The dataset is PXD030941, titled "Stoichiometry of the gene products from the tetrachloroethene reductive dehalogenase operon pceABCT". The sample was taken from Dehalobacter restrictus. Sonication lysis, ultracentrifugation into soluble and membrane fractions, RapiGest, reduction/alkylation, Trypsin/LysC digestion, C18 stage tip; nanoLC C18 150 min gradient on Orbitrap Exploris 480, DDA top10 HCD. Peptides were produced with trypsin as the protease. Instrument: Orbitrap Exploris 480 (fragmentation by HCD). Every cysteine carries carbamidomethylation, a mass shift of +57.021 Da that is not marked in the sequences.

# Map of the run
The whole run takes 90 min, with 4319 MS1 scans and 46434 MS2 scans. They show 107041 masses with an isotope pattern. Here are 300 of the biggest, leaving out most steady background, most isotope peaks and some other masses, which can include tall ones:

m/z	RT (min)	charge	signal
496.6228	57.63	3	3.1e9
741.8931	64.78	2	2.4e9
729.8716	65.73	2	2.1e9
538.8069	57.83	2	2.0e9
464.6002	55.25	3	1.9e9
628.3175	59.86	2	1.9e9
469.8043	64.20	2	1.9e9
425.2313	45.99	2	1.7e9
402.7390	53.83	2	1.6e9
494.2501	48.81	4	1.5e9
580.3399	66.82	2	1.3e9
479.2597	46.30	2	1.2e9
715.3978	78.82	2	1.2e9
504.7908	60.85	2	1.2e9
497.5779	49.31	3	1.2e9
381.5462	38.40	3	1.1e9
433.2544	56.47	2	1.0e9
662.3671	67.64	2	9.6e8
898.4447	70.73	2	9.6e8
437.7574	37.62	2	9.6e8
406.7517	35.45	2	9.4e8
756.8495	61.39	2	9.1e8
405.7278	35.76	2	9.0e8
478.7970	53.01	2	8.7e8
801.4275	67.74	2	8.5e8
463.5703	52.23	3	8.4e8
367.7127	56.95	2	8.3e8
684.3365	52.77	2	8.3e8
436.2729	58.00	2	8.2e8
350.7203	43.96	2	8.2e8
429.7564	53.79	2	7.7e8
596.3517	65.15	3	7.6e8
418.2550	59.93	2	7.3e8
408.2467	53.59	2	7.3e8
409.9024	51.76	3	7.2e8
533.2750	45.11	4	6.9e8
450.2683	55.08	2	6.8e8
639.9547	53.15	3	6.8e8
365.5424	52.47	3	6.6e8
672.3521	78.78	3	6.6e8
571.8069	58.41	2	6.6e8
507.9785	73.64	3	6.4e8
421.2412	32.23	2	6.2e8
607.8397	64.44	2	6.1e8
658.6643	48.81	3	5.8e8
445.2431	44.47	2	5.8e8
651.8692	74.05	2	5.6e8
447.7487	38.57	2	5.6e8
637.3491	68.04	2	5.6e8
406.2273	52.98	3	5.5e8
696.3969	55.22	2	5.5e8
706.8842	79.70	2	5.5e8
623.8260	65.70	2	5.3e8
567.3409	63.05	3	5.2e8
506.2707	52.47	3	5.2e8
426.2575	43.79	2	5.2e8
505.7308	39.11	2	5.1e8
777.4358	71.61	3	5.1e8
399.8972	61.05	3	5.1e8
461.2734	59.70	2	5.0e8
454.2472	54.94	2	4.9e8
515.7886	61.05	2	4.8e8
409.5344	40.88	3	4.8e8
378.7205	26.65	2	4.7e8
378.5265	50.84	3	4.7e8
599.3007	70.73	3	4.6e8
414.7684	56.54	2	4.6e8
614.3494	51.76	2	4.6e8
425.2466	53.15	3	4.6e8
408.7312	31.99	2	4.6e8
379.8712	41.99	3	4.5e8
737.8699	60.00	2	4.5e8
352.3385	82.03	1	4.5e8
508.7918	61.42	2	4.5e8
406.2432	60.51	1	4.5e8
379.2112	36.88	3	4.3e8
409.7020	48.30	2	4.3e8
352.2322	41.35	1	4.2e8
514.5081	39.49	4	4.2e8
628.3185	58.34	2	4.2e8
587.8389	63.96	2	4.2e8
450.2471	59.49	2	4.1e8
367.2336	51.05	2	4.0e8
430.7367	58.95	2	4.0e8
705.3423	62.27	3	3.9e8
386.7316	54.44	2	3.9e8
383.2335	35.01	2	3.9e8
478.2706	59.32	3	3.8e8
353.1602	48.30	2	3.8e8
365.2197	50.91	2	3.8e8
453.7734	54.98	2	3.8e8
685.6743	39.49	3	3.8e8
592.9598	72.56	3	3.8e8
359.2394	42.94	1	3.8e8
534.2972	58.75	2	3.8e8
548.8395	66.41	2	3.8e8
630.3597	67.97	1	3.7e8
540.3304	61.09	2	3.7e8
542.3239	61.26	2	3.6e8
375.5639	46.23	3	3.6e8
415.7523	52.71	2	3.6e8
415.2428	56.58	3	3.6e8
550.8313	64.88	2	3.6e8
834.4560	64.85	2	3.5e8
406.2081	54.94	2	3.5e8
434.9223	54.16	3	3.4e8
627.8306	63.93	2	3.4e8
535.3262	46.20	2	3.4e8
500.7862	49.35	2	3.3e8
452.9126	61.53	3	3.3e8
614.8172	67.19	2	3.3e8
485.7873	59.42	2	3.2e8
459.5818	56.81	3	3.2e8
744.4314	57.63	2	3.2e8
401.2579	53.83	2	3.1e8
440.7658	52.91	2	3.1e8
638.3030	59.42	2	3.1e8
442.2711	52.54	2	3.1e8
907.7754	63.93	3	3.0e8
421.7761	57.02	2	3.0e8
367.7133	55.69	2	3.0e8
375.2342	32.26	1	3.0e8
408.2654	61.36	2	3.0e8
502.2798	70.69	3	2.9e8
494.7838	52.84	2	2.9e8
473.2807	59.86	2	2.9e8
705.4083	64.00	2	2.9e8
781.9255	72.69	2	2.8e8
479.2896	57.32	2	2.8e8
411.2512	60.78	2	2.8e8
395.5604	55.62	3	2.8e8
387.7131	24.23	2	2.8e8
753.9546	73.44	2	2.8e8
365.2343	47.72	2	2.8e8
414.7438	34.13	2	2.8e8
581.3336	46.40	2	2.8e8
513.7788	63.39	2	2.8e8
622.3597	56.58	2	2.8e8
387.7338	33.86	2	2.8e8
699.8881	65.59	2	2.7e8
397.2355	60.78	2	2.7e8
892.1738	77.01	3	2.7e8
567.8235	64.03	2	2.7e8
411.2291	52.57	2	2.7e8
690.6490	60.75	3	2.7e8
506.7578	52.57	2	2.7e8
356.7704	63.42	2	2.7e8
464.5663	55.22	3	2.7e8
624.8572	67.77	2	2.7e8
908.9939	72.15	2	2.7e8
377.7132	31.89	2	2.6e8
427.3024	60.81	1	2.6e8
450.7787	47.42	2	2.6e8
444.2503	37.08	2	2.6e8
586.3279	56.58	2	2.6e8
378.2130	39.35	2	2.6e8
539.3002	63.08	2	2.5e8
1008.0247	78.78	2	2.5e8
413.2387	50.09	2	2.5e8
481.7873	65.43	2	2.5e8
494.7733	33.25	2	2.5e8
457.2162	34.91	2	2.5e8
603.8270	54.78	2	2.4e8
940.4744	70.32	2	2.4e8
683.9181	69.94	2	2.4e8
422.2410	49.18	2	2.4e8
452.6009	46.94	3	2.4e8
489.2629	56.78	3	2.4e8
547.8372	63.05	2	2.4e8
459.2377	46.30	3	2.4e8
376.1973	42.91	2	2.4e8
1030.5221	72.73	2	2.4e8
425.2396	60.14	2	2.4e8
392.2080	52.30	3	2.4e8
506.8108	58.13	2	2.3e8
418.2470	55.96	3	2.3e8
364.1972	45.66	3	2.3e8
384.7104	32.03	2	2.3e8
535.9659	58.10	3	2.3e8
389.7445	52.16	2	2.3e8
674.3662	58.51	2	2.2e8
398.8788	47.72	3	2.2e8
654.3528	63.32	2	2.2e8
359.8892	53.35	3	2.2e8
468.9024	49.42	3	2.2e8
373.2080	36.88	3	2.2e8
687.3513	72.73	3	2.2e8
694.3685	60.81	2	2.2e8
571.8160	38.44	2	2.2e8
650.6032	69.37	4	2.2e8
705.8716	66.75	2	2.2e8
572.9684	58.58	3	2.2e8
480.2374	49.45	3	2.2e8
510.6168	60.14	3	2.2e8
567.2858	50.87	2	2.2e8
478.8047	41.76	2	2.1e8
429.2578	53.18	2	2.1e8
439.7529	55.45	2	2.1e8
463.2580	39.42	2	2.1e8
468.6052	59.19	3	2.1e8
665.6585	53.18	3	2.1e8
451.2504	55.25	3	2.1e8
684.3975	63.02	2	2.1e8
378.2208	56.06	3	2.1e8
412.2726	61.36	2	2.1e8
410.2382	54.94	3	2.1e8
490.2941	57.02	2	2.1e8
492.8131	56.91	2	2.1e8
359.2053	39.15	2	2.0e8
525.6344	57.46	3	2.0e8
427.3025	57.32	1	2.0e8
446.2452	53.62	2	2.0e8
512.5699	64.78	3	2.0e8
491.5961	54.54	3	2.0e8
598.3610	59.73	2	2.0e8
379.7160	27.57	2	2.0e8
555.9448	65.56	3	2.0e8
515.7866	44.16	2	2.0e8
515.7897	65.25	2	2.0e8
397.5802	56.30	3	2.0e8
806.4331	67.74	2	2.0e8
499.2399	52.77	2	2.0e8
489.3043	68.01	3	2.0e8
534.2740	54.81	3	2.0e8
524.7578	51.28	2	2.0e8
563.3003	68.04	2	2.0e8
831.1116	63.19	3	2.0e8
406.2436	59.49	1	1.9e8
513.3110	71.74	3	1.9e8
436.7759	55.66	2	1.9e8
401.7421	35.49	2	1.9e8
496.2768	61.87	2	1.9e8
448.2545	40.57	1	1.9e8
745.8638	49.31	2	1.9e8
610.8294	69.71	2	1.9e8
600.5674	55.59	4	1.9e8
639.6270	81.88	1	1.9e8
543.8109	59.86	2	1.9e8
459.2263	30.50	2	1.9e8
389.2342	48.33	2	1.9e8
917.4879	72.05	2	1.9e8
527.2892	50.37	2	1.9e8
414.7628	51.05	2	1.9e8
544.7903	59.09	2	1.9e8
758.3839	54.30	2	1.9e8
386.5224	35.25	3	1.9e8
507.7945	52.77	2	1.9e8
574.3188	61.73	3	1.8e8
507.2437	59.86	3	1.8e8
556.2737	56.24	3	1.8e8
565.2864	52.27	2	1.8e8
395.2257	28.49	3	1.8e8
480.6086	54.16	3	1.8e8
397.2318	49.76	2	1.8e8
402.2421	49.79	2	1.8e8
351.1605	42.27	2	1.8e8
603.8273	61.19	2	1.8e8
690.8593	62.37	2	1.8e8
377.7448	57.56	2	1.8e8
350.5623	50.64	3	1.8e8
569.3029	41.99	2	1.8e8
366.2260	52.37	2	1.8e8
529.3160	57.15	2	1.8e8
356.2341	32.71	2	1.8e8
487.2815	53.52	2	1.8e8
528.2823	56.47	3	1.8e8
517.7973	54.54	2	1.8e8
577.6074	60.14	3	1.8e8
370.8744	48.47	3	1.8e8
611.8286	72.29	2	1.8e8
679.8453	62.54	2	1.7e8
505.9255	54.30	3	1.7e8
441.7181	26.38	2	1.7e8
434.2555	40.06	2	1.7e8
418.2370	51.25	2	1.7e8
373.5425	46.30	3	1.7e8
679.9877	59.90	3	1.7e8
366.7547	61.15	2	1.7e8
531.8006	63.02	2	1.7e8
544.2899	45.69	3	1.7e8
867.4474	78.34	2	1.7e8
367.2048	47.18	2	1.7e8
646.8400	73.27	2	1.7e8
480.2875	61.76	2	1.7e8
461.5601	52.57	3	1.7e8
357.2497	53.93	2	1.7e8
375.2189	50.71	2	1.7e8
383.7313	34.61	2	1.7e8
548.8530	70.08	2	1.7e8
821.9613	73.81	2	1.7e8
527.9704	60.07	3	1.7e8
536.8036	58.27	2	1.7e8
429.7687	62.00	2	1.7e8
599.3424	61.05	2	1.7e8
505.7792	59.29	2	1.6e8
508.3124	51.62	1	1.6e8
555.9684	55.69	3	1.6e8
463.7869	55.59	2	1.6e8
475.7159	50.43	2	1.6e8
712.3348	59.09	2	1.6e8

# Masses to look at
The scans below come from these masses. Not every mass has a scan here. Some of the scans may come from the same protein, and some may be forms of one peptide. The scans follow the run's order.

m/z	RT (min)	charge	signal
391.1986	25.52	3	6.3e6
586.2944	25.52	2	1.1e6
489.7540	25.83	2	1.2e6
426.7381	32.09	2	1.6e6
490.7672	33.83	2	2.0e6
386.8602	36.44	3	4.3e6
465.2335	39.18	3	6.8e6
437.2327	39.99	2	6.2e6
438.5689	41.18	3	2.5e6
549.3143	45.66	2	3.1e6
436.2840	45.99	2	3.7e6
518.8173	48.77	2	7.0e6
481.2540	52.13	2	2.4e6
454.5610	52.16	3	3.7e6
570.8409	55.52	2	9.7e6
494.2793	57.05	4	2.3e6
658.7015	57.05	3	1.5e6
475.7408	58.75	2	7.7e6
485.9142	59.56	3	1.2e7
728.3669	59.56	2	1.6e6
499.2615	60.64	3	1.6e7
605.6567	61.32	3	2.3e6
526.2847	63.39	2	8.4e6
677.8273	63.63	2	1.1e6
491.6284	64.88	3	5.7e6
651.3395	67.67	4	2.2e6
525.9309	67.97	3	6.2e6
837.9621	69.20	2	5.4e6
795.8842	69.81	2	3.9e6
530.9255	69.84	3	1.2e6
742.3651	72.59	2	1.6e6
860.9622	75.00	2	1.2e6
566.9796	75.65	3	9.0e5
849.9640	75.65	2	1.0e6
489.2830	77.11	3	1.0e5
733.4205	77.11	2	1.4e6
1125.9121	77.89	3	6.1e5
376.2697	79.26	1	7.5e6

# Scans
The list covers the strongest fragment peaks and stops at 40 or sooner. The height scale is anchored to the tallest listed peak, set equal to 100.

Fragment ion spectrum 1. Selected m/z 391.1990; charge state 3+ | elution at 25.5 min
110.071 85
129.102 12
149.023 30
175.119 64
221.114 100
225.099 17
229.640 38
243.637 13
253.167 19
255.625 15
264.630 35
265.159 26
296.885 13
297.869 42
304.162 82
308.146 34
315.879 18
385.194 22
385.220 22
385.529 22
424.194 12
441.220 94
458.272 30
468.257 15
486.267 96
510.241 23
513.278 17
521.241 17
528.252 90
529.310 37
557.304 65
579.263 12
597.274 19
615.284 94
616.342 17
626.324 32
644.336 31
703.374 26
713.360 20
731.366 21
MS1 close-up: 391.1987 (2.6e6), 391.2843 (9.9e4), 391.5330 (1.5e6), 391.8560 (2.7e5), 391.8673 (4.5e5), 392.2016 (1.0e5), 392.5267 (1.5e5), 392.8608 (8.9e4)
Top hit: LRDTASSHER
Posterior probability: 0.99
Not ruled out: none
Source protein: ATP-dependent 6-phosphofructokinase (pfkA, A0A857DJS5)
Peak labels: 110.07 imm H, 175.12 y(1), 221.11 y(3) 2+, 225.10 internal-SH, 243.64 b(4) 2+, 253.17 b(2)-NH3, 255.63 y(4)-H2O 2+, 264.63 y(4) 2+, 304.16 y(2), 308.15 y(5) 2+, 385.19 precursor-H2O 3+, 385.22 b(3), 385.53 precursor-H2O 3+ M+1, 424.19 y(3)-NH3, 441.22 y(3), 458.27 a(4), 468.26 b(4)-H2O, 486.27 b(4), 510.24 y(4)-H2O, 521.24 y(9)-NH3 2+, 528.25 y(4), 529.31 a(5), 557.30 b(5), 597.27 y(5)-H2O, 615.28 y(5), 616.34 a(6), 626.32 b(6)-H2O, 644.34 b(6), 703.37 a(7), 713.36 b(7)-H2O, 731.37 b(7)

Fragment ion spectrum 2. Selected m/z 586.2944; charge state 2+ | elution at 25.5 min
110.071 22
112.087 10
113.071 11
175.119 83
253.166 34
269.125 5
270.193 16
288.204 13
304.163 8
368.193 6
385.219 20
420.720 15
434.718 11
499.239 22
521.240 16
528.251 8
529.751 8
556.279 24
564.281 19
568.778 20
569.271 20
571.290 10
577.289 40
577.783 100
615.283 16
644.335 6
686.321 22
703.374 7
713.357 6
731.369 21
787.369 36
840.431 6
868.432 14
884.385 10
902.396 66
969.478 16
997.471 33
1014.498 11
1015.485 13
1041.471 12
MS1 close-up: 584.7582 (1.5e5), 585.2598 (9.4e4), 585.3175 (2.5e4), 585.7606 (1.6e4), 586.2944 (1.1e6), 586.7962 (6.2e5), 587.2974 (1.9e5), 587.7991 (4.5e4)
Same neutral mass as scan 1, in a different charge state and at about the same time. The peaks in common include that scan's b(3), b(6), b(7), y(1), y(2), y(4) and y(5).
Top hit: LRDTASSHER
Posterior probability: 0.99
Not ruled out: none
Source protein: ATP-dependent 6-phosphofructokinase (pfkA, A0A857DJS5)
Peak labels: 110.07 imm H, 112.09 imm R-NH3, 175.12 y(1), 253.17 b(2)-NH3, 270.19 b(2), 304.16 y(2), 368.19 b(3)-NH3, 385.22 b(3), 434.72 b(8) 2+, 499.24 b(9) 2+, 521.24 y(9)-NH3 2+, 528.25 y(4), 529.75 y(9) 2+, 577.29 precursor-H2O 2+, 577.78 precursor-NH3 2+, 615.28 y(5), 644.34 b(6), 686.32 y(6), 703.37 a(7), 713.36 b(7)-H2O, 731.37 b(7), 787.37 y(7), 840.43 a(8), 868.43 b(8), 884.39 y(8)-H2O, 902.40 y(8), 969.48 a(9), 997.47 b(9), 1041.47 y(9)-NH3

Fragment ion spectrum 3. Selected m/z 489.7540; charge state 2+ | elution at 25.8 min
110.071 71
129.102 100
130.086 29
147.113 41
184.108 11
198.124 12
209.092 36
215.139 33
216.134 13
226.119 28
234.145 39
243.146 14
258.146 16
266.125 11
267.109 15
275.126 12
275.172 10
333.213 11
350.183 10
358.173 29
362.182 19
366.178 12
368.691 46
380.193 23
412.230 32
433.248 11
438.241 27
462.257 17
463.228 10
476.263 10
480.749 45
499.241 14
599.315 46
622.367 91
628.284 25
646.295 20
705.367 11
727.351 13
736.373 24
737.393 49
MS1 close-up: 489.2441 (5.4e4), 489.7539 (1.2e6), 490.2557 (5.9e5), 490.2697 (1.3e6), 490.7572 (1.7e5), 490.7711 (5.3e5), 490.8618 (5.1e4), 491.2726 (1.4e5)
Top hit: ELHHEVSK
Posterior probability: 0.99
Not ruled out: none
Source protein: Acetyl-coenzyme A synthetase (acs, A0A857DIY9)
Peak labels: 110.07 imm H, 129.10 y(1)-H2O, 130.09 y(1)-NH3, 147.11 y(1), 215.14 a(2), 216.13 y(2)-H2O, 234.15 y(2), 267.11 internal-HE, 275.13 internal-HH, 333.21 y(3), 362.18 b(3)-H2O, 366.18 internal-HEV, 368.69 y(6) 2+, 380.19 b(3), 462.26 y(4), 480.75 precursor-H2O 2+, 499.24 b(4)-H2O, 599.32 y(5), 628.28 b(5)-H2O, 646.30 b(5), 727.35 b(6)-H2O, 736.37 y(6)
Further peaks fit a co-eluting peptide: NKDPIHQK/2 at m/z 490.27, with 243.15 b(2), 275.17 y(2), 358.17 b(3), 412.23 y(3), 622.37 y(5), 705.37 b(6), 737.39 y(6)

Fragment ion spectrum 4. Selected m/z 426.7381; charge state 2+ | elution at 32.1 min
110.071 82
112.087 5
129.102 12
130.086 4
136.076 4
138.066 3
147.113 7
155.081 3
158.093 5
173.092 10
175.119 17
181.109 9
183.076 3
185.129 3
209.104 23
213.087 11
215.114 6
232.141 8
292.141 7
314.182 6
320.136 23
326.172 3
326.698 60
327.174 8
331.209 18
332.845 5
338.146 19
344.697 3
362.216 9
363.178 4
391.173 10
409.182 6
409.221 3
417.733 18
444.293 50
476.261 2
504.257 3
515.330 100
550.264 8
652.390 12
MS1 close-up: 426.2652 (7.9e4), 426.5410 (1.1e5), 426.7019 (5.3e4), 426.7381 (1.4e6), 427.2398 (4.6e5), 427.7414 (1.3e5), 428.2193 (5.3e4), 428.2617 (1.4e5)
Top hit: EAHAIVGR
Posterior probability: 0.99
Not ruled out: none
Source protein: Argininosuccinate lyase (argH, A0A857DGD9)
Peak labels: 110.07 imm H, 112.09 imm R-NH3, 158.09 y(1)-NH3, 173.09 a(2), 175.12 y(1), 181.11 internal-AH-CO, 183.08 b(2)-H2O, 185.13 internal-AI, 209.10 internal-AH, 215.11 y(2)-NH3, 232.14 y(2), 314.18 y(3)-NH3, 320.14 b(3)-H2O, 326.70 y(6) 2+, 331.21 y(3), 338.15 b(3), 362.22 y(7) 2+, 391.17 b(4)-H2O, 409.18 b(4), 417.73 precursor-H2O 2+, 444.29 y(4), 504.26 b(5)-H2O, 515.33 y(5), 652.39 y(6)

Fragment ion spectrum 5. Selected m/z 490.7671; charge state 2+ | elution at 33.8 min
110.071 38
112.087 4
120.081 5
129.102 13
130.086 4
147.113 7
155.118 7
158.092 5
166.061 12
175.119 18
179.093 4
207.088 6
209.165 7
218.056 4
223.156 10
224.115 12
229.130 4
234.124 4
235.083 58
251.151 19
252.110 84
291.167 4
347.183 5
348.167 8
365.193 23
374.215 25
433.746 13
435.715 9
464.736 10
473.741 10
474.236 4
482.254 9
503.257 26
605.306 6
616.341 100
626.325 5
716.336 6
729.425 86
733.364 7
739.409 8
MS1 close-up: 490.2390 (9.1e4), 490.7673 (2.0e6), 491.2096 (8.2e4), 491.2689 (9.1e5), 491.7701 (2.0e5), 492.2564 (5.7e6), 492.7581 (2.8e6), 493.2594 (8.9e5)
Top hit: NHIIEGAAR
Posterior probability: 0.99
Not ruled out: none
Source protein: Probable 6-oxopurine nucleoside phosphorylase (mtnP, A0A857DFU3)
Peak labels: 110.07 imm H, 112.09 imm R-NH3, 158.09 y(1)-NH3, 175.12 y(1), 223.16 internal-HI-CO, 224.12 a(2), 229.13 y(2)-NH3, 235.08 b(2)-NH3, 251.15 internal-HI, 252.11 b(2), 347.18 b(3)-H2O, 348.17 b(3)-NH3, 365.19 b(3), 374.22 y(4), 433.75 y(8) 2+, 482.25 precursor-NH3 2+, 503.26 y(5), 616.34 y(6), 729.43 y(7)

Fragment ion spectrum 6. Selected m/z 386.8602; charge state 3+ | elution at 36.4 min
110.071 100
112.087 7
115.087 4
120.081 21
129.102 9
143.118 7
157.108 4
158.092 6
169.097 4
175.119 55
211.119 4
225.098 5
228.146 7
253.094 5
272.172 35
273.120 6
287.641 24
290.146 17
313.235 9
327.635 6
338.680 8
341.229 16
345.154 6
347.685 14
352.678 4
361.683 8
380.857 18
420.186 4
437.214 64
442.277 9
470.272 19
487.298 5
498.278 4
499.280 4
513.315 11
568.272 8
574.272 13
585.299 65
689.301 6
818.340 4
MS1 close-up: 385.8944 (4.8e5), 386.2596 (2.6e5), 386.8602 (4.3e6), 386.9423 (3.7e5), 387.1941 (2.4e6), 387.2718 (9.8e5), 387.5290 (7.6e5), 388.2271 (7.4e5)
Top hit: RAIEDHFDR
Posterior probability: 0.99
Not ruled out: none
Peak labels: 110.07 imm H, 112.09 imm R-NH3, 120.08 imm F, 157.11 y(1)-H2O, 158.09 y(1)-NH3, 175.12 y(1), 211.12 b(2)-NH3, 225.10 internal-DH-CO, 228.15 b(2), 253.09 internal-DH, 273.12 y(2)-NH3, 287.64 y(4) 2+, 290.15 y(2), 313.24 a(3), 341.23 b(3), 345.15 y(5) 2+, 352.68 b(6)-H2O 2+, 361.68 b(6) 2+, 380.86 precursor-H2O 3+, 420.19 y(3)-NH3, 437.21 y(3), 442.28 a(4), 470.27 b(4), 568.27 b(5)-NH3, 574.27 y(4), 585.30 b(5), 689.30 y(5), 818.34 y(6)

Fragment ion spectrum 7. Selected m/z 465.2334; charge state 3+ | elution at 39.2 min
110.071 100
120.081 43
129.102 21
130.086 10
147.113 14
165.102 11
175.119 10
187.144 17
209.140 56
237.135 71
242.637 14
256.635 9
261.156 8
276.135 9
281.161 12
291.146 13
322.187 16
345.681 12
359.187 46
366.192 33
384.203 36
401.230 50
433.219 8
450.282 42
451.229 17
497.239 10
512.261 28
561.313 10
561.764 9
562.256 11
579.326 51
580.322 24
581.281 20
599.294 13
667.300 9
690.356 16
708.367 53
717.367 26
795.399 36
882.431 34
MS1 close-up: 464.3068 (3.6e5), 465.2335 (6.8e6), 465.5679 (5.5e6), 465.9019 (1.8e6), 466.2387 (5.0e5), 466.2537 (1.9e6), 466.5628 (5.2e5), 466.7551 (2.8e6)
Top hit: HVFQSSEEFRK
Posterior probability: 0.99
Not ruled out: none
Source protein: Acetyl-coenzyme A synthetase (acs, A0A857DIY9)
Peak labels: 110.07 imm H, 120.08 imm F, 129.10 y(1)-H2O, 130.09 y(1)-NH3, 147.11 y(1), 209.14 a(2), 237.14 b(2), 256.64 b(4) 2+, 276.14 internal-FQ, 281.16 y(4)-H2O 2+, 291.15 b(5)-H2O 2+, 345.68 y(5)-H2O 2+, 366.19 b(3)-H2O, 384.20 b(3), 433.22 internal-EFR, 450.28 y(3), 497.24 y(8)-NH3 2+, 512.26 b(4), 561.31 y(4)-H2O, 579.33 y(4), 581.28 b(5)-H2O, 599.29 b(5), 690.36 y(5)-H2O, 708.37 y(5), 795.40 y(6), 882.43 y(7)

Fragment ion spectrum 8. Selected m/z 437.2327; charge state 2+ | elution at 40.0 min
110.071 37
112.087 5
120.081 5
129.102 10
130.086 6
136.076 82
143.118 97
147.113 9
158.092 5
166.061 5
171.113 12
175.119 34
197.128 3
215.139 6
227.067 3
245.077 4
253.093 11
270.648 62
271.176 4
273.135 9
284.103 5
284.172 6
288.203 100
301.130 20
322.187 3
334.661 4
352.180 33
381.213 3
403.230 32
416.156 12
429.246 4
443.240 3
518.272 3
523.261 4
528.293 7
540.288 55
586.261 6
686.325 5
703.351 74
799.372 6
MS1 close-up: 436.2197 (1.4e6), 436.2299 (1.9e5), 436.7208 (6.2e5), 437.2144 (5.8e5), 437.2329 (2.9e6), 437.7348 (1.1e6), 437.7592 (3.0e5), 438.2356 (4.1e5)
Top hit: GIYHDLR
Posterior probability: 0.90
Not ruled out: none
Source protein: ATP-dependent 6-phosphofructokinase (pfkA, A0A857DJS5)
Peak labels: 110.07 imm H, 112.09 imm R-NH3, 136.08 imm Y, 143.12 a(2), 158.09 y(1)-NH3, 171.11 b(2), 175.12 y(1), 253.09 internal-HD, 270.65 y(4) 2+, 271.18 y(2)-NH3, 273.14 internal-YH-CO, 288.20 y(2), 301.13 internal-YH, 352.18 y(5) 2+, 403.23 y(3), 416.16 internal-YHD, 523.26 y(4)-NH3, 540.29 y(4), 586.26 b(5), 686.33 y(5)-NH3, 703.35 y(5)

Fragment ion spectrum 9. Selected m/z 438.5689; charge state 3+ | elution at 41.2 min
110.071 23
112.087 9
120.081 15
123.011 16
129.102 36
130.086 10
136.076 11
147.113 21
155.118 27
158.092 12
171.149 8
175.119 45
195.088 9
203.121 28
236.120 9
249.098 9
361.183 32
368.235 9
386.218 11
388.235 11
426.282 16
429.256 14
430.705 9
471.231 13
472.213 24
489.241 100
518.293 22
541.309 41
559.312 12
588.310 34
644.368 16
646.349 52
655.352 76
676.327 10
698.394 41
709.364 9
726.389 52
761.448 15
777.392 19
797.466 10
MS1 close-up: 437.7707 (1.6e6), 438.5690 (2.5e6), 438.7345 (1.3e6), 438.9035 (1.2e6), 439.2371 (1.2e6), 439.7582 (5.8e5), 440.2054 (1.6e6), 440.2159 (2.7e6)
Top hit: RVGLDNAVQGER
Posterior probability: 0.99
Not ruled out: none
Source protein: Acetyl-coenzyme A synthetase (acs, A0A857DIY9)
Peak labels: 112.09 imm R-NH3, 120.08 b(2)-NH3 2+, 158.09 y(1)-NH3, 175.12 y(1), 236.12 y(4)-H2O 2+, 361.18 y(3), 426.28 b(4), 471.23 y(4)-H2O, 472.21 y(4)-NH3, 489.24 y(4), 541.31 b(5), 588.31 y(5), 655.35 b(6), 698.39 a(7), 709.36 b(7)-NH3, 726.39 b(7)

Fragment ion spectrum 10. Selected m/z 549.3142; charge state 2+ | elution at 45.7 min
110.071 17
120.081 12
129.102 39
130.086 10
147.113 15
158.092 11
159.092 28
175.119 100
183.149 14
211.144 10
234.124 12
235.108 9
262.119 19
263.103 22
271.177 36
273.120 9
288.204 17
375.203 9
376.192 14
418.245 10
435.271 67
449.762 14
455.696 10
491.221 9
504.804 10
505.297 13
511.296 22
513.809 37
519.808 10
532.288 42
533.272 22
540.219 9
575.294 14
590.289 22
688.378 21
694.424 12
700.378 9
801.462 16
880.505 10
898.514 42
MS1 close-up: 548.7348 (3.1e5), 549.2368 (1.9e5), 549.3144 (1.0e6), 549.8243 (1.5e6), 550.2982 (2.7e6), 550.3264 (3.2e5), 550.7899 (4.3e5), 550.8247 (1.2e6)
Top hit: no confident match

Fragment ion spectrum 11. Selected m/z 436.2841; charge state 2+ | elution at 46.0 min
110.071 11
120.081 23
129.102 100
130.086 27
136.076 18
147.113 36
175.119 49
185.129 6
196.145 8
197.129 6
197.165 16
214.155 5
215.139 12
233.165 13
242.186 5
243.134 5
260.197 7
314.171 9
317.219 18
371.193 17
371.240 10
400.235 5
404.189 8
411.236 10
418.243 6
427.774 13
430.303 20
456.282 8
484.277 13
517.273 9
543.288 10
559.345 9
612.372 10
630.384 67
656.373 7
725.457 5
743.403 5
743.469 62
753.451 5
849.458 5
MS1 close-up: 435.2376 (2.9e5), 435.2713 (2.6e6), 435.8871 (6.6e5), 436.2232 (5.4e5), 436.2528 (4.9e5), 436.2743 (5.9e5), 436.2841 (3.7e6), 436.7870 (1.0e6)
Top hit: KLAELGIK
Posterior probability: 0.99
Not ruled out: none
Source protein: ATP-dependent 6-phosphofructokinase (pfkA, A0A857DJS5)
Peak labels: 129.10 y(1)-H2O, 130.09 y(1)-NH3, 147.11 y(1), 185.13 internal-LA, 215.14 internal-EL-CO, 242.19 b(2), 243.13 internal-EL, 260.20 y(2), 314.17 internal-LAE, 317.22 y(3), 371.19 internal-AELG, 427.77 precursor-NH3 2+, 430.30 y(4), 559.35 y(5), 612.37 b(6), 630.38 y(6), 725.46 b(7), 743.47 y(7)

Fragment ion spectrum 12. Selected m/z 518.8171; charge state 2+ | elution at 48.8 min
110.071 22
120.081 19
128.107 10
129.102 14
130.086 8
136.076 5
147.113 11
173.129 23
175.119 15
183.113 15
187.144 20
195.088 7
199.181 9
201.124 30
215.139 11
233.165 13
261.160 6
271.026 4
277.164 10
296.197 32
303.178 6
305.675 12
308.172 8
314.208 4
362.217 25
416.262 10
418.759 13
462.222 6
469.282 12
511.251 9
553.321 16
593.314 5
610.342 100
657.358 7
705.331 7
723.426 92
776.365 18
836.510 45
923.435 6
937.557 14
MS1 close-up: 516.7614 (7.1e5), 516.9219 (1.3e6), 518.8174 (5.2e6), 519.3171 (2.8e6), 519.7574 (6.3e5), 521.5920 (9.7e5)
Top hit: VTILGHIQR
Posterior probability: 0.99
Not ruled out: none
Source protein: ATP-dependent 6-phosphofructokinase (pfkA, A0A857DJS5)
Peak labels: 110.07 imm H, 173.13 a(2), 175.12 y(1), 183.11 b(2)-H2O, 187.14 internal-TI-CO, 195.09 internal-GH, 201.12 b(2), 215.14 internal-TI, 277.16 y(4) 2+, 296.20 b(3)-H2O, 303.18 y(2), 305.68 y(5) 2+, 308.17 internal-LGH, 314.21 b(3), 362.22 y(6) 2+, 416.26 y(3), 418.76 y(7) 2+, 469.28 y(8) 2+, 553.32 y(4), 593.31 y(5)-NH3, 610.34 y(5), 723.43 y(6), 836.51 y(7), 937.56 y(8)

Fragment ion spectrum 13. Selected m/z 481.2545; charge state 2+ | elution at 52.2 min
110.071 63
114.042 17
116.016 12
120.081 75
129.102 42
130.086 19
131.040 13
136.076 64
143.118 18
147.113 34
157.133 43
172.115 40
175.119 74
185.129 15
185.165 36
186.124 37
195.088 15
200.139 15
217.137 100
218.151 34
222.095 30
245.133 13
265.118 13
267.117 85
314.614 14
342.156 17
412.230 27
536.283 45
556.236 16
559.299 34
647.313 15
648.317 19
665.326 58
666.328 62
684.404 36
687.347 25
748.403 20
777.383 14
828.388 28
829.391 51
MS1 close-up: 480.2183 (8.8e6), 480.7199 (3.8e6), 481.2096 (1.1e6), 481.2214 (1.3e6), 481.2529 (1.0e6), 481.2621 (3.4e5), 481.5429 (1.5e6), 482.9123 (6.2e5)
Top hit: AIEALMEGK
Posterior probability: 0.90
Not ruled out: none
Source protein: ATP-dependent 6-phosphofructokinase (pfkA, A0A857DJS5)
Peak labels: 129.10 y(1)-H2O, 130.09 y(1)-NH3, 147.11 y(1), 157.13 a(2), 185.13 b(2), 186.12 y(2)-H2O, 559.30 y(5)-H2O, 777.38 y(7)

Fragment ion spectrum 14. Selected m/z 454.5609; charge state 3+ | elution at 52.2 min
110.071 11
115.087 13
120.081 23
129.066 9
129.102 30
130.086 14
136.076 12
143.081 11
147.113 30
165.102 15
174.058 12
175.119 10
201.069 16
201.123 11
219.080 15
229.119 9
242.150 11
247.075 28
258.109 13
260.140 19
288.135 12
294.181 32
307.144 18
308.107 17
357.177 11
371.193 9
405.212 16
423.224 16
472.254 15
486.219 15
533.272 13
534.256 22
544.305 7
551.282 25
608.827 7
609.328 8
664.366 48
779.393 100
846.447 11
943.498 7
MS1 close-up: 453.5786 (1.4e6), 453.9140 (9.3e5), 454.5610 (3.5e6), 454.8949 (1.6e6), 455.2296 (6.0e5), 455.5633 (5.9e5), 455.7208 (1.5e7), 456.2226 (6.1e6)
Top hit: TWMPGYTHLQK
Posterior probability: 0.90
Not ruled out: none
Source protein: Argininosuccinate lyase (argH, A0A857DGD9)
Peak labels: 110.07 imm H, 129.10 y(1)-H2O, 130.09 y(1)-NH3, 136.08 imm Y, 147.11 y(1), 260.14 a(2), 288.14 b(2), 472.25 y(8) 2+, 846.45 y(7), 943.50 y(8)

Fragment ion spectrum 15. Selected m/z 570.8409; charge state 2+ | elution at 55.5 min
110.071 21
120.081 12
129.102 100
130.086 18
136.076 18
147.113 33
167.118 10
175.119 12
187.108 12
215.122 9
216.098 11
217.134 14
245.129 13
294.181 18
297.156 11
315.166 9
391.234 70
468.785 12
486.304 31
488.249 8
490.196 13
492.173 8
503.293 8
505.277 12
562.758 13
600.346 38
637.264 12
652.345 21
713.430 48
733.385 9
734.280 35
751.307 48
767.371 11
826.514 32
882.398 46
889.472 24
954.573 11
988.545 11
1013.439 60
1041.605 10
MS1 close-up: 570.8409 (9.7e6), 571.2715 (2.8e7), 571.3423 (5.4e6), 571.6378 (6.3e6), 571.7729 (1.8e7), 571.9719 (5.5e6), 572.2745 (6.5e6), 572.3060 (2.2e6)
Top hit: VSQLLNPTLR
Posterior probability: 0.50
Not ruled out: VSQILNPTLR (0.50)
The sequence fits with Ile and with Leu.
Peak labels for the leading candidate: 175.12 y(1), 187.11 b(2), 297.16 b(3)-H2O, 315.17 b(3), 468.79 y(8)-H2O 2+, 486.30 y(4), 600.35 y(5), 713.43 y(6), 826.51 y(7), 954.57 y(8), 1041.61 y(9)
Further peaks fit a co-eluting peptide: VDYPLHVGVTEAGTVR/3 at m/z 571.64, with 503.29 y(5), 733.39 y(7), 889.47 y(9), 988.55 y(10)

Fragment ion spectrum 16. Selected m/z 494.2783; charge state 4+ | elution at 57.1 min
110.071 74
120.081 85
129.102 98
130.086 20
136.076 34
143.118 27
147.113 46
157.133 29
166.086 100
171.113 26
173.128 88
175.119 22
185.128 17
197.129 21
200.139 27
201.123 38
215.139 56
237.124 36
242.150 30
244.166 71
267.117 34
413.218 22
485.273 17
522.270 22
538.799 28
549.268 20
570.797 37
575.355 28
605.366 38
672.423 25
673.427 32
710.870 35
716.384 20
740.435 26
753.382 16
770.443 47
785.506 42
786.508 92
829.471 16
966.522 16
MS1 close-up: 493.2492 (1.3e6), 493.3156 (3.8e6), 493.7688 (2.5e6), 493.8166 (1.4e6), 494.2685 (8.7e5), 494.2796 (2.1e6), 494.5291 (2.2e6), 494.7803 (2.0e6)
Top hit: IGAIAKPDEIHLTEELPK
Posterior probability: 0.90
Not ruled out: none
Source protein: Acetyl-coenzyme A synthetase (acs, A0A857DIY9)
Peak labels: 110.07 imm H, 129.10 y(1)-H2O, 130.09 y(1)-NH3, 143.12 a(2), 147.11 y(1), 171.11 b(2), 242.15 b(3), 244.17 y(2), 710.87 y(12) 2+, 716.38 y(6), 829.47 y(7), 966.52 y(8)

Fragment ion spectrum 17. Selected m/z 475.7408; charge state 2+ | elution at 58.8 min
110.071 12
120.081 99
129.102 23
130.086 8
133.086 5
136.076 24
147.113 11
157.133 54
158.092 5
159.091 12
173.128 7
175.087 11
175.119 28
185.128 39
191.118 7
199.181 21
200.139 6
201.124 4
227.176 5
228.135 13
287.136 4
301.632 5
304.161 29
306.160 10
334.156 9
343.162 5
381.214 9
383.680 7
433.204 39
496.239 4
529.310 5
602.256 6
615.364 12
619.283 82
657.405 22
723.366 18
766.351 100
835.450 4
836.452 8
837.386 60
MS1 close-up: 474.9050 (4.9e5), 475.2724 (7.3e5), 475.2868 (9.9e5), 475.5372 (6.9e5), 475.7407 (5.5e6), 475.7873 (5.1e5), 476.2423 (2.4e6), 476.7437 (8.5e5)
Top hit: LAFWEER
Posterior probability: 0.99
Not ruled out: none
Source protein: Acetyl-coenzyme A synthetase (acs, A0A857DIY9)
Peak labels: 120.08 imm F, 157.13 a(2), 158.09 y(1)-NH3, 159.09 imm W, 175.12 y(1), 185.13 b(2), 287.14 y(2)-NH3, 301.63 y(4)-NH3 2+, 304.16 y(2), 306.16 internal-FW-CO, 334.16 internal-FW, 383.68 y(5) 2+, 433.20 y(3), 602.26 y(4)-NH3, 619.28 y(4), 766.35 y(5), 837.39 y(6)

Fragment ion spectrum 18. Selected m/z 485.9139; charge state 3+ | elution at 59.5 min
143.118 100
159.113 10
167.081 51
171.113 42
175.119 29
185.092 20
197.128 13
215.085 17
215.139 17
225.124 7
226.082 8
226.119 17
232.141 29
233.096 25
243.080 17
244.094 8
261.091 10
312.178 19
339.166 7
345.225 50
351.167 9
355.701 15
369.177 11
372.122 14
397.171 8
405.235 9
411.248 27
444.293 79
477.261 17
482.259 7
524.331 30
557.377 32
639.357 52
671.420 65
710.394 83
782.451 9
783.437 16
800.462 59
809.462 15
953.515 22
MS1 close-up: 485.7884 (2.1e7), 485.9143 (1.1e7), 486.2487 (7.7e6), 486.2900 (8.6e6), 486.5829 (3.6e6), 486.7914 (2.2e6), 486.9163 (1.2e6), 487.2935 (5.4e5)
Top hit: EMELGSVADIVHR
Posterior probability: 0.99
Not ruled out: none
Source protein: ATP-dependent 6-phosphofructokinase (pfkA, A0A857DJS5)
Peak labels: 175.12 y(1), 233.10 a(2), 243.08 b(2)-H2O, 261.09 b(2), 312.18 y(2), 355.70 y(6) 2+, 372.12 b(3)-H2O, 405.24 y(7) 2+, 411.25 y(3), 477.26 y(9) 2+, 524.33 y(4), 639.36 y(5), 710.39 y(6), 809.46 y(7), 953.52 y(9)
Further peaks fit a co-eluting peptide: GLENLVIGR/2 at m/z 485.79, with 171.11 b(2), 232.14 y(2), 345.23 y(3), 444.29 y(4), 557.38 y(5), 671.42 y(6), 800.46 y(7)

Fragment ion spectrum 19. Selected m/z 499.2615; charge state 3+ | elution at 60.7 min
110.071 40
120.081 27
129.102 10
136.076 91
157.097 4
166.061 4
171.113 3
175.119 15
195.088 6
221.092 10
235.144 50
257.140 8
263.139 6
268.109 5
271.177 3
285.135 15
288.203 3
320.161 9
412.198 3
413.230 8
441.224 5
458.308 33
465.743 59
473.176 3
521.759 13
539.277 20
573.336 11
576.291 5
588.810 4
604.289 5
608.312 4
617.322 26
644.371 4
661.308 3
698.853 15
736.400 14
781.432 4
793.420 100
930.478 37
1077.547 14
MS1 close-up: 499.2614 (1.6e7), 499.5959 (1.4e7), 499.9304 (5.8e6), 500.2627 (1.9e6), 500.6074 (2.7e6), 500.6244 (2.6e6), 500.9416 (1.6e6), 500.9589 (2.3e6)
Top hit: VYGVFHGYDGLLR
Posterior probability: 0.99
Not ruled out: none
Source protein: ATP-dependent 6-phosphofructokinase (pfkA, A0A857DJS5)
Peak labels: 110.07 imm H, 120.08 imm F, 129.10 internal-GV-CO, 136.08 imm Y, 157.10 internal-GV, 171.11 internal-GL, 175.12 y(1), 195.09 internal-HG, 221.09 internal-YG, 235.14 a(2), 257.14 internal-FH-CO, 263.14 b(2), 271.18 y(2)-NH3, 285.14 internal-FH, 288.20 y(2), 320.16 b(3), 441.22 internal-GVFH, 458.31 y(4), 465.74 y(8) 2+, 473.18 internal-HGYD, 539.28 y(9) 2+, 573.34 y(5), 588.81 y(10) 2+, 608.31 y(11)-H2O 2+, 617.32 y(11) 2+, 698.85 y(12) 2+, 736.40 y(6), 793.42 y(7), 930.48 y(8), 1077.55 y(9)

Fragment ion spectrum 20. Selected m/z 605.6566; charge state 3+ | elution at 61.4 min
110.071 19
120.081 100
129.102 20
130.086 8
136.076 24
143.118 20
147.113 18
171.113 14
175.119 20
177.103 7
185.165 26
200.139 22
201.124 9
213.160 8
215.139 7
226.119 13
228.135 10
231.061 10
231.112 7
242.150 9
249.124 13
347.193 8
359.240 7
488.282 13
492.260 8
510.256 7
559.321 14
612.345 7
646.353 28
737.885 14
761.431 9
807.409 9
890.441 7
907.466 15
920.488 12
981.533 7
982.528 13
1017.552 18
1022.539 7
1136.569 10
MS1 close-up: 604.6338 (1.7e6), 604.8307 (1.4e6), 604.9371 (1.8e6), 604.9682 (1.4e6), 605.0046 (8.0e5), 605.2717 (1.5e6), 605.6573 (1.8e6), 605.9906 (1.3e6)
Top hit: IGAPHSVVFGGFSAEAIR
Posterior probability: 0.99
Not ruled out: none
Source protein: Acetyl-coenzyme A synthetase (acs, A0A857DIY9)
Peak labels: 110.07 imm H, 120.08 imm F, 143.12 a(2), 171.11 b(2), 175.12 y(1), 226.12 internal-GAP, 242.15 b(3), 359.24 y(3), 488.28 y(4), 559.32 y(5), 646.35 y(6), 761.43 b(8), 890.44 y(9)-NH3, 907.47 y(9), 1022.54 b(11), 1136.57 y(11)-NH3

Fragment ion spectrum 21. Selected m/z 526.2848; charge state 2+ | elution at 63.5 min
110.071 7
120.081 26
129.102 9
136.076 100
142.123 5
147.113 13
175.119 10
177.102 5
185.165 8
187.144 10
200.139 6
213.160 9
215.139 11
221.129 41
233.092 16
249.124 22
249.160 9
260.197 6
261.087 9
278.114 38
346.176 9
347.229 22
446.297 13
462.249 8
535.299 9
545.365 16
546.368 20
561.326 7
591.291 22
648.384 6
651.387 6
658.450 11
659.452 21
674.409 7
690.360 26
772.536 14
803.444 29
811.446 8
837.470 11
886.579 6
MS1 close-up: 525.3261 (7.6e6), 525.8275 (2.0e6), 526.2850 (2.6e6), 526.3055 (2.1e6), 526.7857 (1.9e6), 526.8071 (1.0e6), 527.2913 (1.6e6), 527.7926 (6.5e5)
Top hit: TFLVEVMGR
Posterior probability: 0.99
Not ruled out: none
Source protein: ATP-dependent 6-phosphofructokinase (pfkA, A0A857DJS5)
Peak labels: 120.08 imm F, 175.12 y(1), 221.13 a(2), 249.12 b(2), 462.25 y(4), 591.29 y(5), 690.36 y(6), 803.44 y(7)
Further peaks fit a co-eluting peptide: YNIIVVSLK/2 at m/z 524.82, with 147.11 y(1), 260.20 y(2), 278.11 b(2), 347.23 y(3), 446.30 y(4), 545.37 y(5), 658.45 y(6)

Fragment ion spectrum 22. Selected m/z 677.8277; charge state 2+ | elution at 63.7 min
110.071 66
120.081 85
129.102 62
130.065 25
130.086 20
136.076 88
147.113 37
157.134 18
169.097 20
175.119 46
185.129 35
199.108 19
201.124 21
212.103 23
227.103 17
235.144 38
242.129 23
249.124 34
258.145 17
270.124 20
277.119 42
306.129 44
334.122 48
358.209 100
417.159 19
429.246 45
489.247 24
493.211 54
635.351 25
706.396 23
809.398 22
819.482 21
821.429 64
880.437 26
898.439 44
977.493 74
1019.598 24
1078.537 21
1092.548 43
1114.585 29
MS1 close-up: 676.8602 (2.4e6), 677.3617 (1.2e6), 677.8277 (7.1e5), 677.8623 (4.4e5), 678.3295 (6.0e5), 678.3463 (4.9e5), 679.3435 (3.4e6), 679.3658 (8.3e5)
Top hit: FETPAEINMFR
Posterior probability: 0.99
Not ruled out: none
Source protein: Probable 6-oxopurine nucleoside phosphorylase (mtnP, A0A857DFU3)
Peak labels: 120.08 imm F, 175.12 y(1), 249.12 a(2), 277.12 b(2), 489.25 y(8) 2+, 809.40 y(6), 880.44 y(7), 977.49 y(8), 1078.54 y(9)

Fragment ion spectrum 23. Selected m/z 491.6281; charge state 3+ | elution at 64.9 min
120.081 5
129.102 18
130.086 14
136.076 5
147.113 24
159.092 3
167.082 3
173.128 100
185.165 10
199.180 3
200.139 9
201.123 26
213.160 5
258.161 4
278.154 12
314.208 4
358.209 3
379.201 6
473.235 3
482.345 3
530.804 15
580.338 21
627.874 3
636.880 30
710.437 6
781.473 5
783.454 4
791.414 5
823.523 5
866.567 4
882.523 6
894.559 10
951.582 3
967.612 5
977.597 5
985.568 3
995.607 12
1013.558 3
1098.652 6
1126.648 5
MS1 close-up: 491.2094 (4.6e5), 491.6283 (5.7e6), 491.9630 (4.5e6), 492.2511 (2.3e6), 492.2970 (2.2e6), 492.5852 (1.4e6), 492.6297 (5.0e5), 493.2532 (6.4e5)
Top hit: SLLVIRPMLATMK
Posterior probability: 0.99
Not ruled out: none
Source protein: Argininosuccinate lyase (argH, A0A857DGD9)
Peak labels: 129.10 y(1)-H2O, 130.09 y(1)-NH3, 147.11 y(1), 173.13 a(2), 185.17 internal-LV-CO, 201.12 b(2), 213.16 internal-LV, 278.15 y(2), 314.21 b(3), 379.20 y(3), 482.35 internal-LVIR, 530.80 y(9) 2+, 580.34 y(10) 2+, 627.87 y(11)-H2O 2+, 636.88 y(11) 2+, 791.41 y(7)

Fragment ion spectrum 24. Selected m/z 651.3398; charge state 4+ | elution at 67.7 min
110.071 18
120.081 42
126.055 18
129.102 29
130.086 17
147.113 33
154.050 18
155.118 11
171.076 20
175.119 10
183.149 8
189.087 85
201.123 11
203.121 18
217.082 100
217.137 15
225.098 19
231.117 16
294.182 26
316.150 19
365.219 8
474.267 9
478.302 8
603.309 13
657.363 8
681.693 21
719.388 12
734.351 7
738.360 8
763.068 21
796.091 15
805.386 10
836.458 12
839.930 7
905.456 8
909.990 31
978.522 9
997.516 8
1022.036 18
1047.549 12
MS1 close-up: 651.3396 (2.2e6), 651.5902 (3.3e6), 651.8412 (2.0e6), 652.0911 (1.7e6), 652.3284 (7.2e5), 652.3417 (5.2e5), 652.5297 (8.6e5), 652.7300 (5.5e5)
Top hit: SEVMISHFQNEIVDRPLELAFK
Posterior probability: 0.99
Not ruled out: none
Source protein: ATP-dependent 6-phosphofructokinase (pfkA, A0A857DJS5)
Peak labels: 110.07 imm H, 120.08 imm F, 129.10 y(1)-H2O, 130.09 y(1)-NH3, 147.11 y(1), 189.09 a(2), 201.12 internal-IS, 203.12 internal-VM-CO, 217.08 b(2), 225.10 internal-SH, 231.12 internal-VM, 294.18 y(2), 316.15 b(3), 365.22 y(3), 478.30 y(4), 681.69 y(17) 3+, 719.39 y(18) 3+, 763.07 y(19) 3+, 796.09 y(20) 3+, 836.46 y(14) 2+, 909.99 y(15) 2+, 978.52 y(16) 2+, 1022.04 y(17) 2+

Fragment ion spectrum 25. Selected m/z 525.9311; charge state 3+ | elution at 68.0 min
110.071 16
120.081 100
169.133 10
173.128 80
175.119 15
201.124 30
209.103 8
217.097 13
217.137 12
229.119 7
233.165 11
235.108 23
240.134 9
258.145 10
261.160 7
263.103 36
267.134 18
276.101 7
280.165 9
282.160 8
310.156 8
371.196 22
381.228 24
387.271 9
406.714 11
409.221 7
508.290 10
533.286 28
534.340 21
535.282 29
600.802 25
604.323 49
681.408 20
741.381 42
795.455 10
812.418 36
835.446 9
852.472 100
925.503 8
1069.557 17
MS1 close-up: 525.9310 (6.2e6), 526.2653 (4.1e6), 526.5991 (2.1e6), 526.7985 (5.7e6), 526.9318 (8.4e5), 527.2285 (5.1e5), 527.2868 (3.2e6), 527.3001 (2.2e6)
Top hit: FDIMGSIAHAGMLGR
Posterior probability: 0.99
Not ruled out: none
Source protein: Argininosuccinate lyase (argH, A0A857DGD9)
Peak labels: 110.07 imm H, 120.08 imm F, 175.12 y(1), 209.10 internal-AH, 229.12 internal-DI, 235.11 a(2), 263.10 b(2), 276.10 internal-MGS, 371.20 y(7) 2+, 406.71 y(8) 2+, 409.22 internal-SIAH, 533.29 y(5), 535.28 y(11) 2+, 600.80 y(12) 2+, 604.32 y(6), 741.38 y(7), 812.42 y(8), 925.50 y(9), 1069.56 y(11)
Further peaks fit a co-eluting peptide: SLGNFFLVR/2 at m/z 526.80, with 201.12 b(2), 258.15 b(3), 387.27 y(3), 534.34 y(4), 681.41 y(5), 795.46 y(6), 852.47 y(7)

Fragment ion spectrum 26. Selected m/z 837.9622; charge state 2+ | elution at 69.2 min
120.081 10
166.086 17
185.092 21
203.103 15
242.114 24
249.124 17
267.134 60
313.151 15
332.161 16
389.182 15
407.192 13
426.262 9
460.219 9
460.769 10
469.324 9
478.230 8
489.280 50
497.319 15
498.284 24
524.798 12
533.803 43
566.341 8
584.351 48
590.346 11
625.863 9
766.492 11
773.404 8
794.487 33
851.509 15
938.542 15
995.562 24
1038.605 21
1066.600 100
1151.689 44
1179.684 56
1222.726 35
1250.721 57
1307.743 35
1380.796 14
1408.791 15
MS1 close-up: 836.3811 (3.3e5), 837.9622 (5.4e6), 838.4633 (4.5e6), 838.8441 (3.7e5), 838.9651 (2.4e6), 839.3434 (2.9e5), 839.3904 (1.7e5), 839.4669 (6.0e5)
Top hit: RLNLSPLGSGALAGTTF
Posterior probability: 0.99
Not ruled out: none
Source protein: Argininosuccinate lyase (argH, A0A857DGD9)
Peak labels: 120.08 imm F, 166.09 y(1), 185.09 internal-SP, 203.10 internal-TT, 249.12 y(2)-H2O, 267.13 y(2), 407.19 y(4)-H2O, 426.26 b(8) 2+, 460.77 b(9)-H2O 2+, 469.32 a(4), 478.23 y(5)-H2O, 489.28 b(10)-H2O 2+, 497.32 b(4), 498.28 b(10) 2+, 524.80 b(11)-H2O 2+, 533.80 b(11) 2+, 566.34 b(5)-H2O, 584.35 b(5), 590.35 b(12) 2+, 625.86 b(13) 2+, 766.49 a(7), 794.49 b(7), 851.51 b(8), 938.54 b(9), 995.56 b(10), 1038.61 a(11), 1066.60 b(11), 1151.69 a(12), 1179.68 b(12), 1222.73 a(13), 1250.72 b(13), 1307.74 b(14), 1380.80 a(15), 1408.79 b(15)

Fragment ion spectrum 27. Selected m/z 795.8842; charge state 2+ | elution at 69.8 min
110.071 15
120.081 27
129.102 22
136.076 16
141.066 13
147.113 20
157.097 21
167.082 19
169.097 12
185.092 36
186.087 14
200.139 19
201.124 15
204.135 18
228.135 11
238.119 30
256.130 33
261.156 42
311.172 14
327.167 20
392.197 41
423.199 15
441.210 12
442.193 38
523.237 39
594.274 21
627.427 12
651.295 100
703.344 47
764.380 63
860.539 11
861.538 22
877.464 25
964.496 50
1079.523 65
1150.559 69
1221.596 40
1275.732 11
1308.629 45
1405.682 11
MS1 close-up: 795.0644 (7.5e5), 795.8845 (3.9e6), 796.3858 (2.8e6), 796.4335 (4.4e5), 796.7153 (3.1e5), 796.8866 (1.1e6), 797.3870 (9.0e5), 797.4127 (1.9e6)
Top hit: GGAPSAADSLLGAMMGGK
Posterior probability: 0.99
Not ruled out: none
Source protein: ATP-dependent 6-phosphofructokinase (pfkA, A0A857DJS5)
Peak labels: 129.10 y(1)-H2O, 147.11 y(1), 157.10 internal-PS-CO, 167.08 internal-PS-H2O, 169.10 internal-AP, 185.09 internal-PS, 186.09 b(3), 201.12 internal-SL, 204.14 y(2), 238.12 internal-APS-H2O, 256.13 internal-APS, 261.16 y(3), 327.17 internal-APSA, 392.20 y(4), 423.20 b(6)-H2O, 441.21 b(6), 442.19 internal-PSAAD, 523.24 y(5), 594.27 y(6), 651.30 y(7), 703.34 y(15) 2+, 764.38 y(8), 877.46 y(9), 964.50 y(10), 1079.52 y(11), 1150.56 y(12), 1221.60 y(13), 1308.63 y(14), 1405.68 y(15)

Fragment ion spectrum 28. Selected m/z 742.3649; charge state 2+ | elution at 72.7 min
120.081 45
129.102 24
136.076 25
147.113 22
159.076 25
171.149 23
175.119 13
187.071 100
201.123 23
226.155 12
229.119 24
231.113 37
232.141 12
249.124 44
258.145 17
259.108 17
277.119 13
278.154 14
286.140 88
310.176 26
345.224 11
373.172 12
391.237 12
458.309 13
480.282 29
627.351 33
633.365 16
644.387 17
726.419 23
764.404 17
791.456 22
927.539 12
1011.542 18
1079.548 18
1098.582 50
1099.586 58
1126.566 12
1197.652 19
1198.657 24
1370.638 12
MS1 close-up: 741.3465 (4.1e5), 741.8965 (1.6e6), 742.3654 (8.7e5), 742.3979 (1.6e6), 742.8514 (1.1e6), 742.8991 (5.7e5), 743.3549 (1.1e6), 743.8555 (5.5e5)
Top hit: IDEDGYFWIIGR
Posterior probability: 0.99
Not ruled out: none
Source protein: Acetyl-coenzyme A synthetase (acs, A0A857DIY9)
Peak labels: 120.08 imm F, 136.08 imm Y, 175.12 y(1), 201.12 a(2), 229.12 b(2), 232.14 y(2), 345.22 y(3), 458.31 y(4), 644.39 y(5), 791.46 y(6), 1011.54 y(8), 1126.57 y(9), 1370.64 y(11)

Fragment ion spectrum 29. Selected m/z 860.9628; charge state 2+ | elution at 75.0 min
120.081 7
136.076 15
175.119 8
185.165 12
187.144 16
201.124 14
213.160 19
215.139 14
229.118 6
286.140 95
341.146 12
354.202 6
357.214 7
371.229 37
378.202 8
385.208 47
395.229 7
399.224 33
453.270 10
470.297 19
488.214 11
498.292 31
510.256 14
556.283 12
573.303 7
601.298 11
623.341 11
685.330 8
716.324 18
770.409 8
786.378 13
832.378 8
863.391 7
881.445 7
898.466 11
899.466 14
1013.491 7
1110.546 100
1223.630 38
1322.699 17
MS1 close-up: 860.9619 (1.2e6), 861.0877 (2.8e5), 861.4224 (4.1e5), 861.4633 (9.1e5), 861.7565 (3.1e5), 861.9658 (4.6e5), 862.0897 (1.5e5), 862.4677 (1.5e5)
Top hit: IGDIVLPDQFLDFTK
Posterior probability: 0.99
Not ruled out: none
Source protein: Probable 6-oxopurine nucleoside phosphorylase (mtnP, A0A857DFU3)
Peak labels: 120.08 imm F, 185.17 internal-IV-CO, 201.12 internal-DI-CO, 213.16 internal-IV, 229.12 internal-DI, 286.14 b(3), 341.15 internal-PDQ, 371.23 a(4), 378.20 y(3)-NH3, 385.21 internal-GDIV, 395.23 y(3), 399.22 b(4), 470.30 a(5), 488.21 internal-PDQF, 498.29 b(5), 510.26 y(4), 601.30 internal-PDQFL, 623.34 y(5), 716.32 internal-PDQFLD, 770.41 y(6), 881.45 y(7)-NH3, 898.47 y(7), 1013.49 y(8), 1110.55 y(9), 1223.63 y(10), 1322.70 y(11)

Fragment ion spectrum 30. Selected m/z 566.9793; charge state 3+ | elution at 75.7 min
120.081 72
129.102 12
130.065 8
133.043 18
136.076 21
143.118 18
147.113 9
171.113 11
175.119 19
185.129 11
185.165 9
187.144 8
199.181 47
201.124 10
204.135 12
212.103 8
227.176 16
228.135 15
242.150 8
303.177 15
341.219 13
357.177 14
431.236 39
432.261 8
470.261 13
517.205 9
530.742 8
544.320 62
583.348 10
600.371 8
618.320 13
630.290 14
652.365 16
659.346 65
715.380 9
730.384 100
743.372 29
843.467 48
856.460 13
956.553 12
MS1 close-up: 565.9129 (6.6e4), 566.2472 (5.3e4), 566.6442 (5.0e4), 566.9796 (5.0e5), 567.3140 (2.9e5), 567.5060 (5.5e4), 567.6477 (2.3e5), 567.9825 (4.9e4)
Top hit: IIGGLECILADIQAGR
Posterior probability: 0.99
Not ruled out: none
Source protein: Argininosuccinate lyase (argH, A0A857DGD9)
Peak labels: 133.04 imm C(cam), 143.12 internal-IG-CO, 171.11 internal-IG, 175.12 y(1), 185.13 internal-LA, 199.18 a(2), 227.18 b(2), 228.14 internal-IGG, 242.15 internal-IQ, 303.18 y(3), 341.22 b(4), 357.18 internal-DIQ, 431.24 y(4), 470.26 y(9)-NH3 2+, 544.32 y(5), 583.35 b(6), 659.35 y(6), 715.38 a(7), 730.38 y(7), 743.37 b(7), 843.47 y(8), 856.46 b(8), 956.55 y(9)

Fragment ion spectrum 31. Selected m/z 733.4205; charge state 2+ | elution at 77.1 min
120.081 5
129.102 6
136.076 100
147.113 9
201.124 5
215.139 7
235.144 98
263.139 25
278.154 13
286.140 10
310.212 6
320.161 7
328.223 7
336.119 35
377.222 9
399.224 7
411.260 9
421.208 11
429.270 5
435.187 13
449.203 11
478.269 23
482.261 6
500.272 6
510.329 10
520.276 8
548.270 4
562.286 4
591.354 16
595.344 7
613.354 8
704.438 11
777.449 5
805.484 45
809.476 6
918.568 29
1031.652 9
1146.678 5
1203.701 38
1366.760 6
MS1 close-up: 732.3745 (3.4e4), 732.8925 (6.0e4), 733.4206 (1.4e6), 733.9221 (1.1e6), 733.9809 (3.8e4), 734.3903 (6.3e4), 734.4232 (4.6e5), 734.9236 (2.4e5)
Top hit: VYGDLITLLTVMK
Posterior probability: 0.99
Not ruled out: none
Source protein: Argininosuccinate lyase (argH, A0A857DGD9)
Peak labels: 129.10 y(1)-H2O, 136.08 imm Y, 147.11 y(1), 201.12 internal-TV, 215.14 internal-IT, 235.14 a(2), 263.14 b(2), 278.15 y(2), 286.14 internal-GDL, 310.21 internal-LIT-H2O, 320.16 b(3), 328.22 internal-LIT, 336.12 internal-YGD, 377.22 y(3), 399.22 internal-GDLI, 429.27 internal-TLLT, 435.19 b(4), 449.20 internal-YGDL, 478.27 y(4), 520.28 a(5), 548.27 b(5), 591.35 y(5), 704.44 y(6), 805.48 y(7), 918.57 y(8), 1031.65 y(9), 1146.68 y(10), 1203.70 y(11), 1366.76 y(12)

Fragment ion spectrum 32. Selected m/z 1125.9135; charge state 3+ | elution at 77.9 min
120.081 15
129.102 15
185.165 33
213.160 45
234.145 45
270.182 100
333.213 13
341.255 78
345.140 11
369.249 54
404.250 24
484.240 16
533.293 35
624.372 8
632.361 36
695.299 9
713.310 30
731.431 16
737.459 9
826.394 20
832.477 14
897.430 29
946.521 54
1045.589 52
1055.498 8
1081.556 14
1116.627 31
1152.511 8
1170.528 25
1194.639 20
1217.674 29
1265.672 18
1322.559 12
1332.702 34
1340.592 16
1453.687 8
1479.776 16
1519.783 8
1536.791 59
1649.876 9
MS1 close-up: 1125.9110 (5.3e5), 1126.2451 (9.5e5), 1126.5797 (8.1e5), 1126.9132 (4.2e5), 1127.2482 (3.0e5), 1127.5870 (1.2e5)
Top hit: VIGVPGTIDNDIAGTDSTIGFDTAVNTVVEAVSK
Posterior probability: 0.99
Not ruled out: none
Source protein: ATP-dependent 6-phosphofructokinase (pfkA, A0A857DJS5)
Peak labels: 120.08 imm F, 129.10 y(1)-H2O, 185.17 a(2), 213.16 b(2), 234.15 y(2), 270.18 b(3), 333.21 y(3), 341.26 a(4), 345.14 internal-AGTD, 369.25 b(4), 404.25 y(4), 484.24 internal-PGTID, 533.29 y(5), 624.37 b(7), 632.36 y(6), 731.43 y(7), 737.46 b(8), 832.48 y(8), 946.52 y(9), 1045.59 y(10), 1081.56 b(11), 1116.63 y(11), 1194.64 b(12), 1217.67 y(12), 1265.67 b(13), 1332.70 y(13), 1479.78 y(14), 1536.79 y(15), 1649.88 y(16)

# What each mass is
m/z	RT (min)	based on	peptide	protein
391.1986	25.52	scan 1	LRDTASSHER	pfkA
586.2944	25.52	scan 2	LRDTASSHER	pfkA
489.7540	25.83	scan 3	ELHHEVSK	acs
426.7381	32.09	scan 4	EAHAIVGR	argH
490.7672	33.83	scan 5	NHIIEGAAR	mtnP
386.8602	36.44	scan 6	RAIEDHFDR	-
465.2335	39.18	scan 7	HVFQSSEEFRK	acs
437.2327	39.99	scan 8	GIYHDLR	pfkA
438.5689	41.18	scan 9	RVGLDNAVQGER	acs
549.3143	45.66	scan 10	not assigned	-
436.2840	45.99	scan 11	KLAELGIK	pfkA
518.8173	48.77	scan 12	VTILGHIQR	pfkA
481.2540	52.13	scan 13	AIEALMEGK	pfkA
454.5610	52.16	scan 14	TWMPGYTHLQK	argH
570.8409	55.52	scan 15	VSQLLNPTLR (I or L uncertain)	-
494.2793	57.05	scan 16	IGAIAKPDEIHLTEELPK	acs
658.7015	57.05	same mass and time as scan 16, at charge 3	IGAIAKPDEIHLTEELPK	acs
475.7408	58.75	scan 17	LAFWEER	acs
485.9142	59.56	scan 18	EMELGSVADIVHR	pfkA
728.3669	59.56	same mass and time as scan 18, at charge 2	EMELGSVADIVHR	pfkA
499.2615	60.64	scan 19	VYGVFHGYDGLLR	pfkA
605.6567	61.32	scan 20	IGAPHSVVFGGFSAEAIR	acs
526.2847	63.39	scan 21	TFLVEVMGR	pfkA
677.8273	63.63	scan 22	FETPAEINMFR	mtnP
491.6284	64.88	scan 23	SLLVIRPMLATMK	argH
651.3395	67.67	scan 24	SEVMISHFQNEIVDRPLELAFK	pfkA
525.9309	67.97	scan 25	FDIMGSIAHAGMLGR	argH
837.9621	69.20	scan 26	RLNLSPLGSGALAGTTF	argH
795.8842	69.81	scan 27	GGAPSAADSLLGAMMGGK	pfkA
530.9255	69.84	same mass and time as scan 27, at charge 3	GGAPSAADSLLGAMMGGK	pfkA
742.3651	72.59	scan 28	IDEDGYFWIIGR	acs
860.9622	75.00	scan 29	IGDIVLPDQFLDFTK	mtnP
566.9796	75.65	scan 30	IIGGLECILADIQAGR	argH
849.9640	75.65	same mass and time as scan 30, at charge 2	IIGGLECILADIQAGR	argH
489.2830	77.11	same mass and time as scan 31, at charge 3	VYGDLITLLTVMK	argH
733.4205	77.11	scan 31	VYGDLITLLTVMK	argH
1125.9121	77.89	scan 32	VIGVPGTIDNDIAGTDSTIGFDTAVNTVVEAVSK	pfkA
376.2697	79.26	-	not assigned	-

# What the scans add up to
- Scans 1, 2, 8, 11, 12, 13, 18, 19, 21, 24, 27 and 32: 11 peptides of ATP-dependent 6-phosphofructokinase (pfkA, A0A857DJS5). These scans cover residues 30-49, 54-66, 114-174 and 247-304 of its 322 residues.
- Scans 3, 7, 9, 16, 17, 20 and 28: 7 peptides of Acetyl-coenzyme A synthetase (acs, A0A857DIY9). These scans cover residues 13-23, 40-46, 112-119, 155-172, 220-231, 502-513 and 585-602 of its 643 residues.
- Scans 4, 14, 23, 25, 26, 30 and 31: 7 peptides of Argininosuccinate lyase (argH, A0A857DGD9). These scans cover residues 32-46, 58-73, 148-158, 188-204, 298-310, 337-349 and 382-389 of its 460 residues.
- Scans 5, 22 and 29: 3 peptides of Probable 6-oxopurine nucleoside phosphorylase (mtnP, A0A857DFU3). These scans cover residues 92-106, 135-143 and 162-172 of its 260 residues.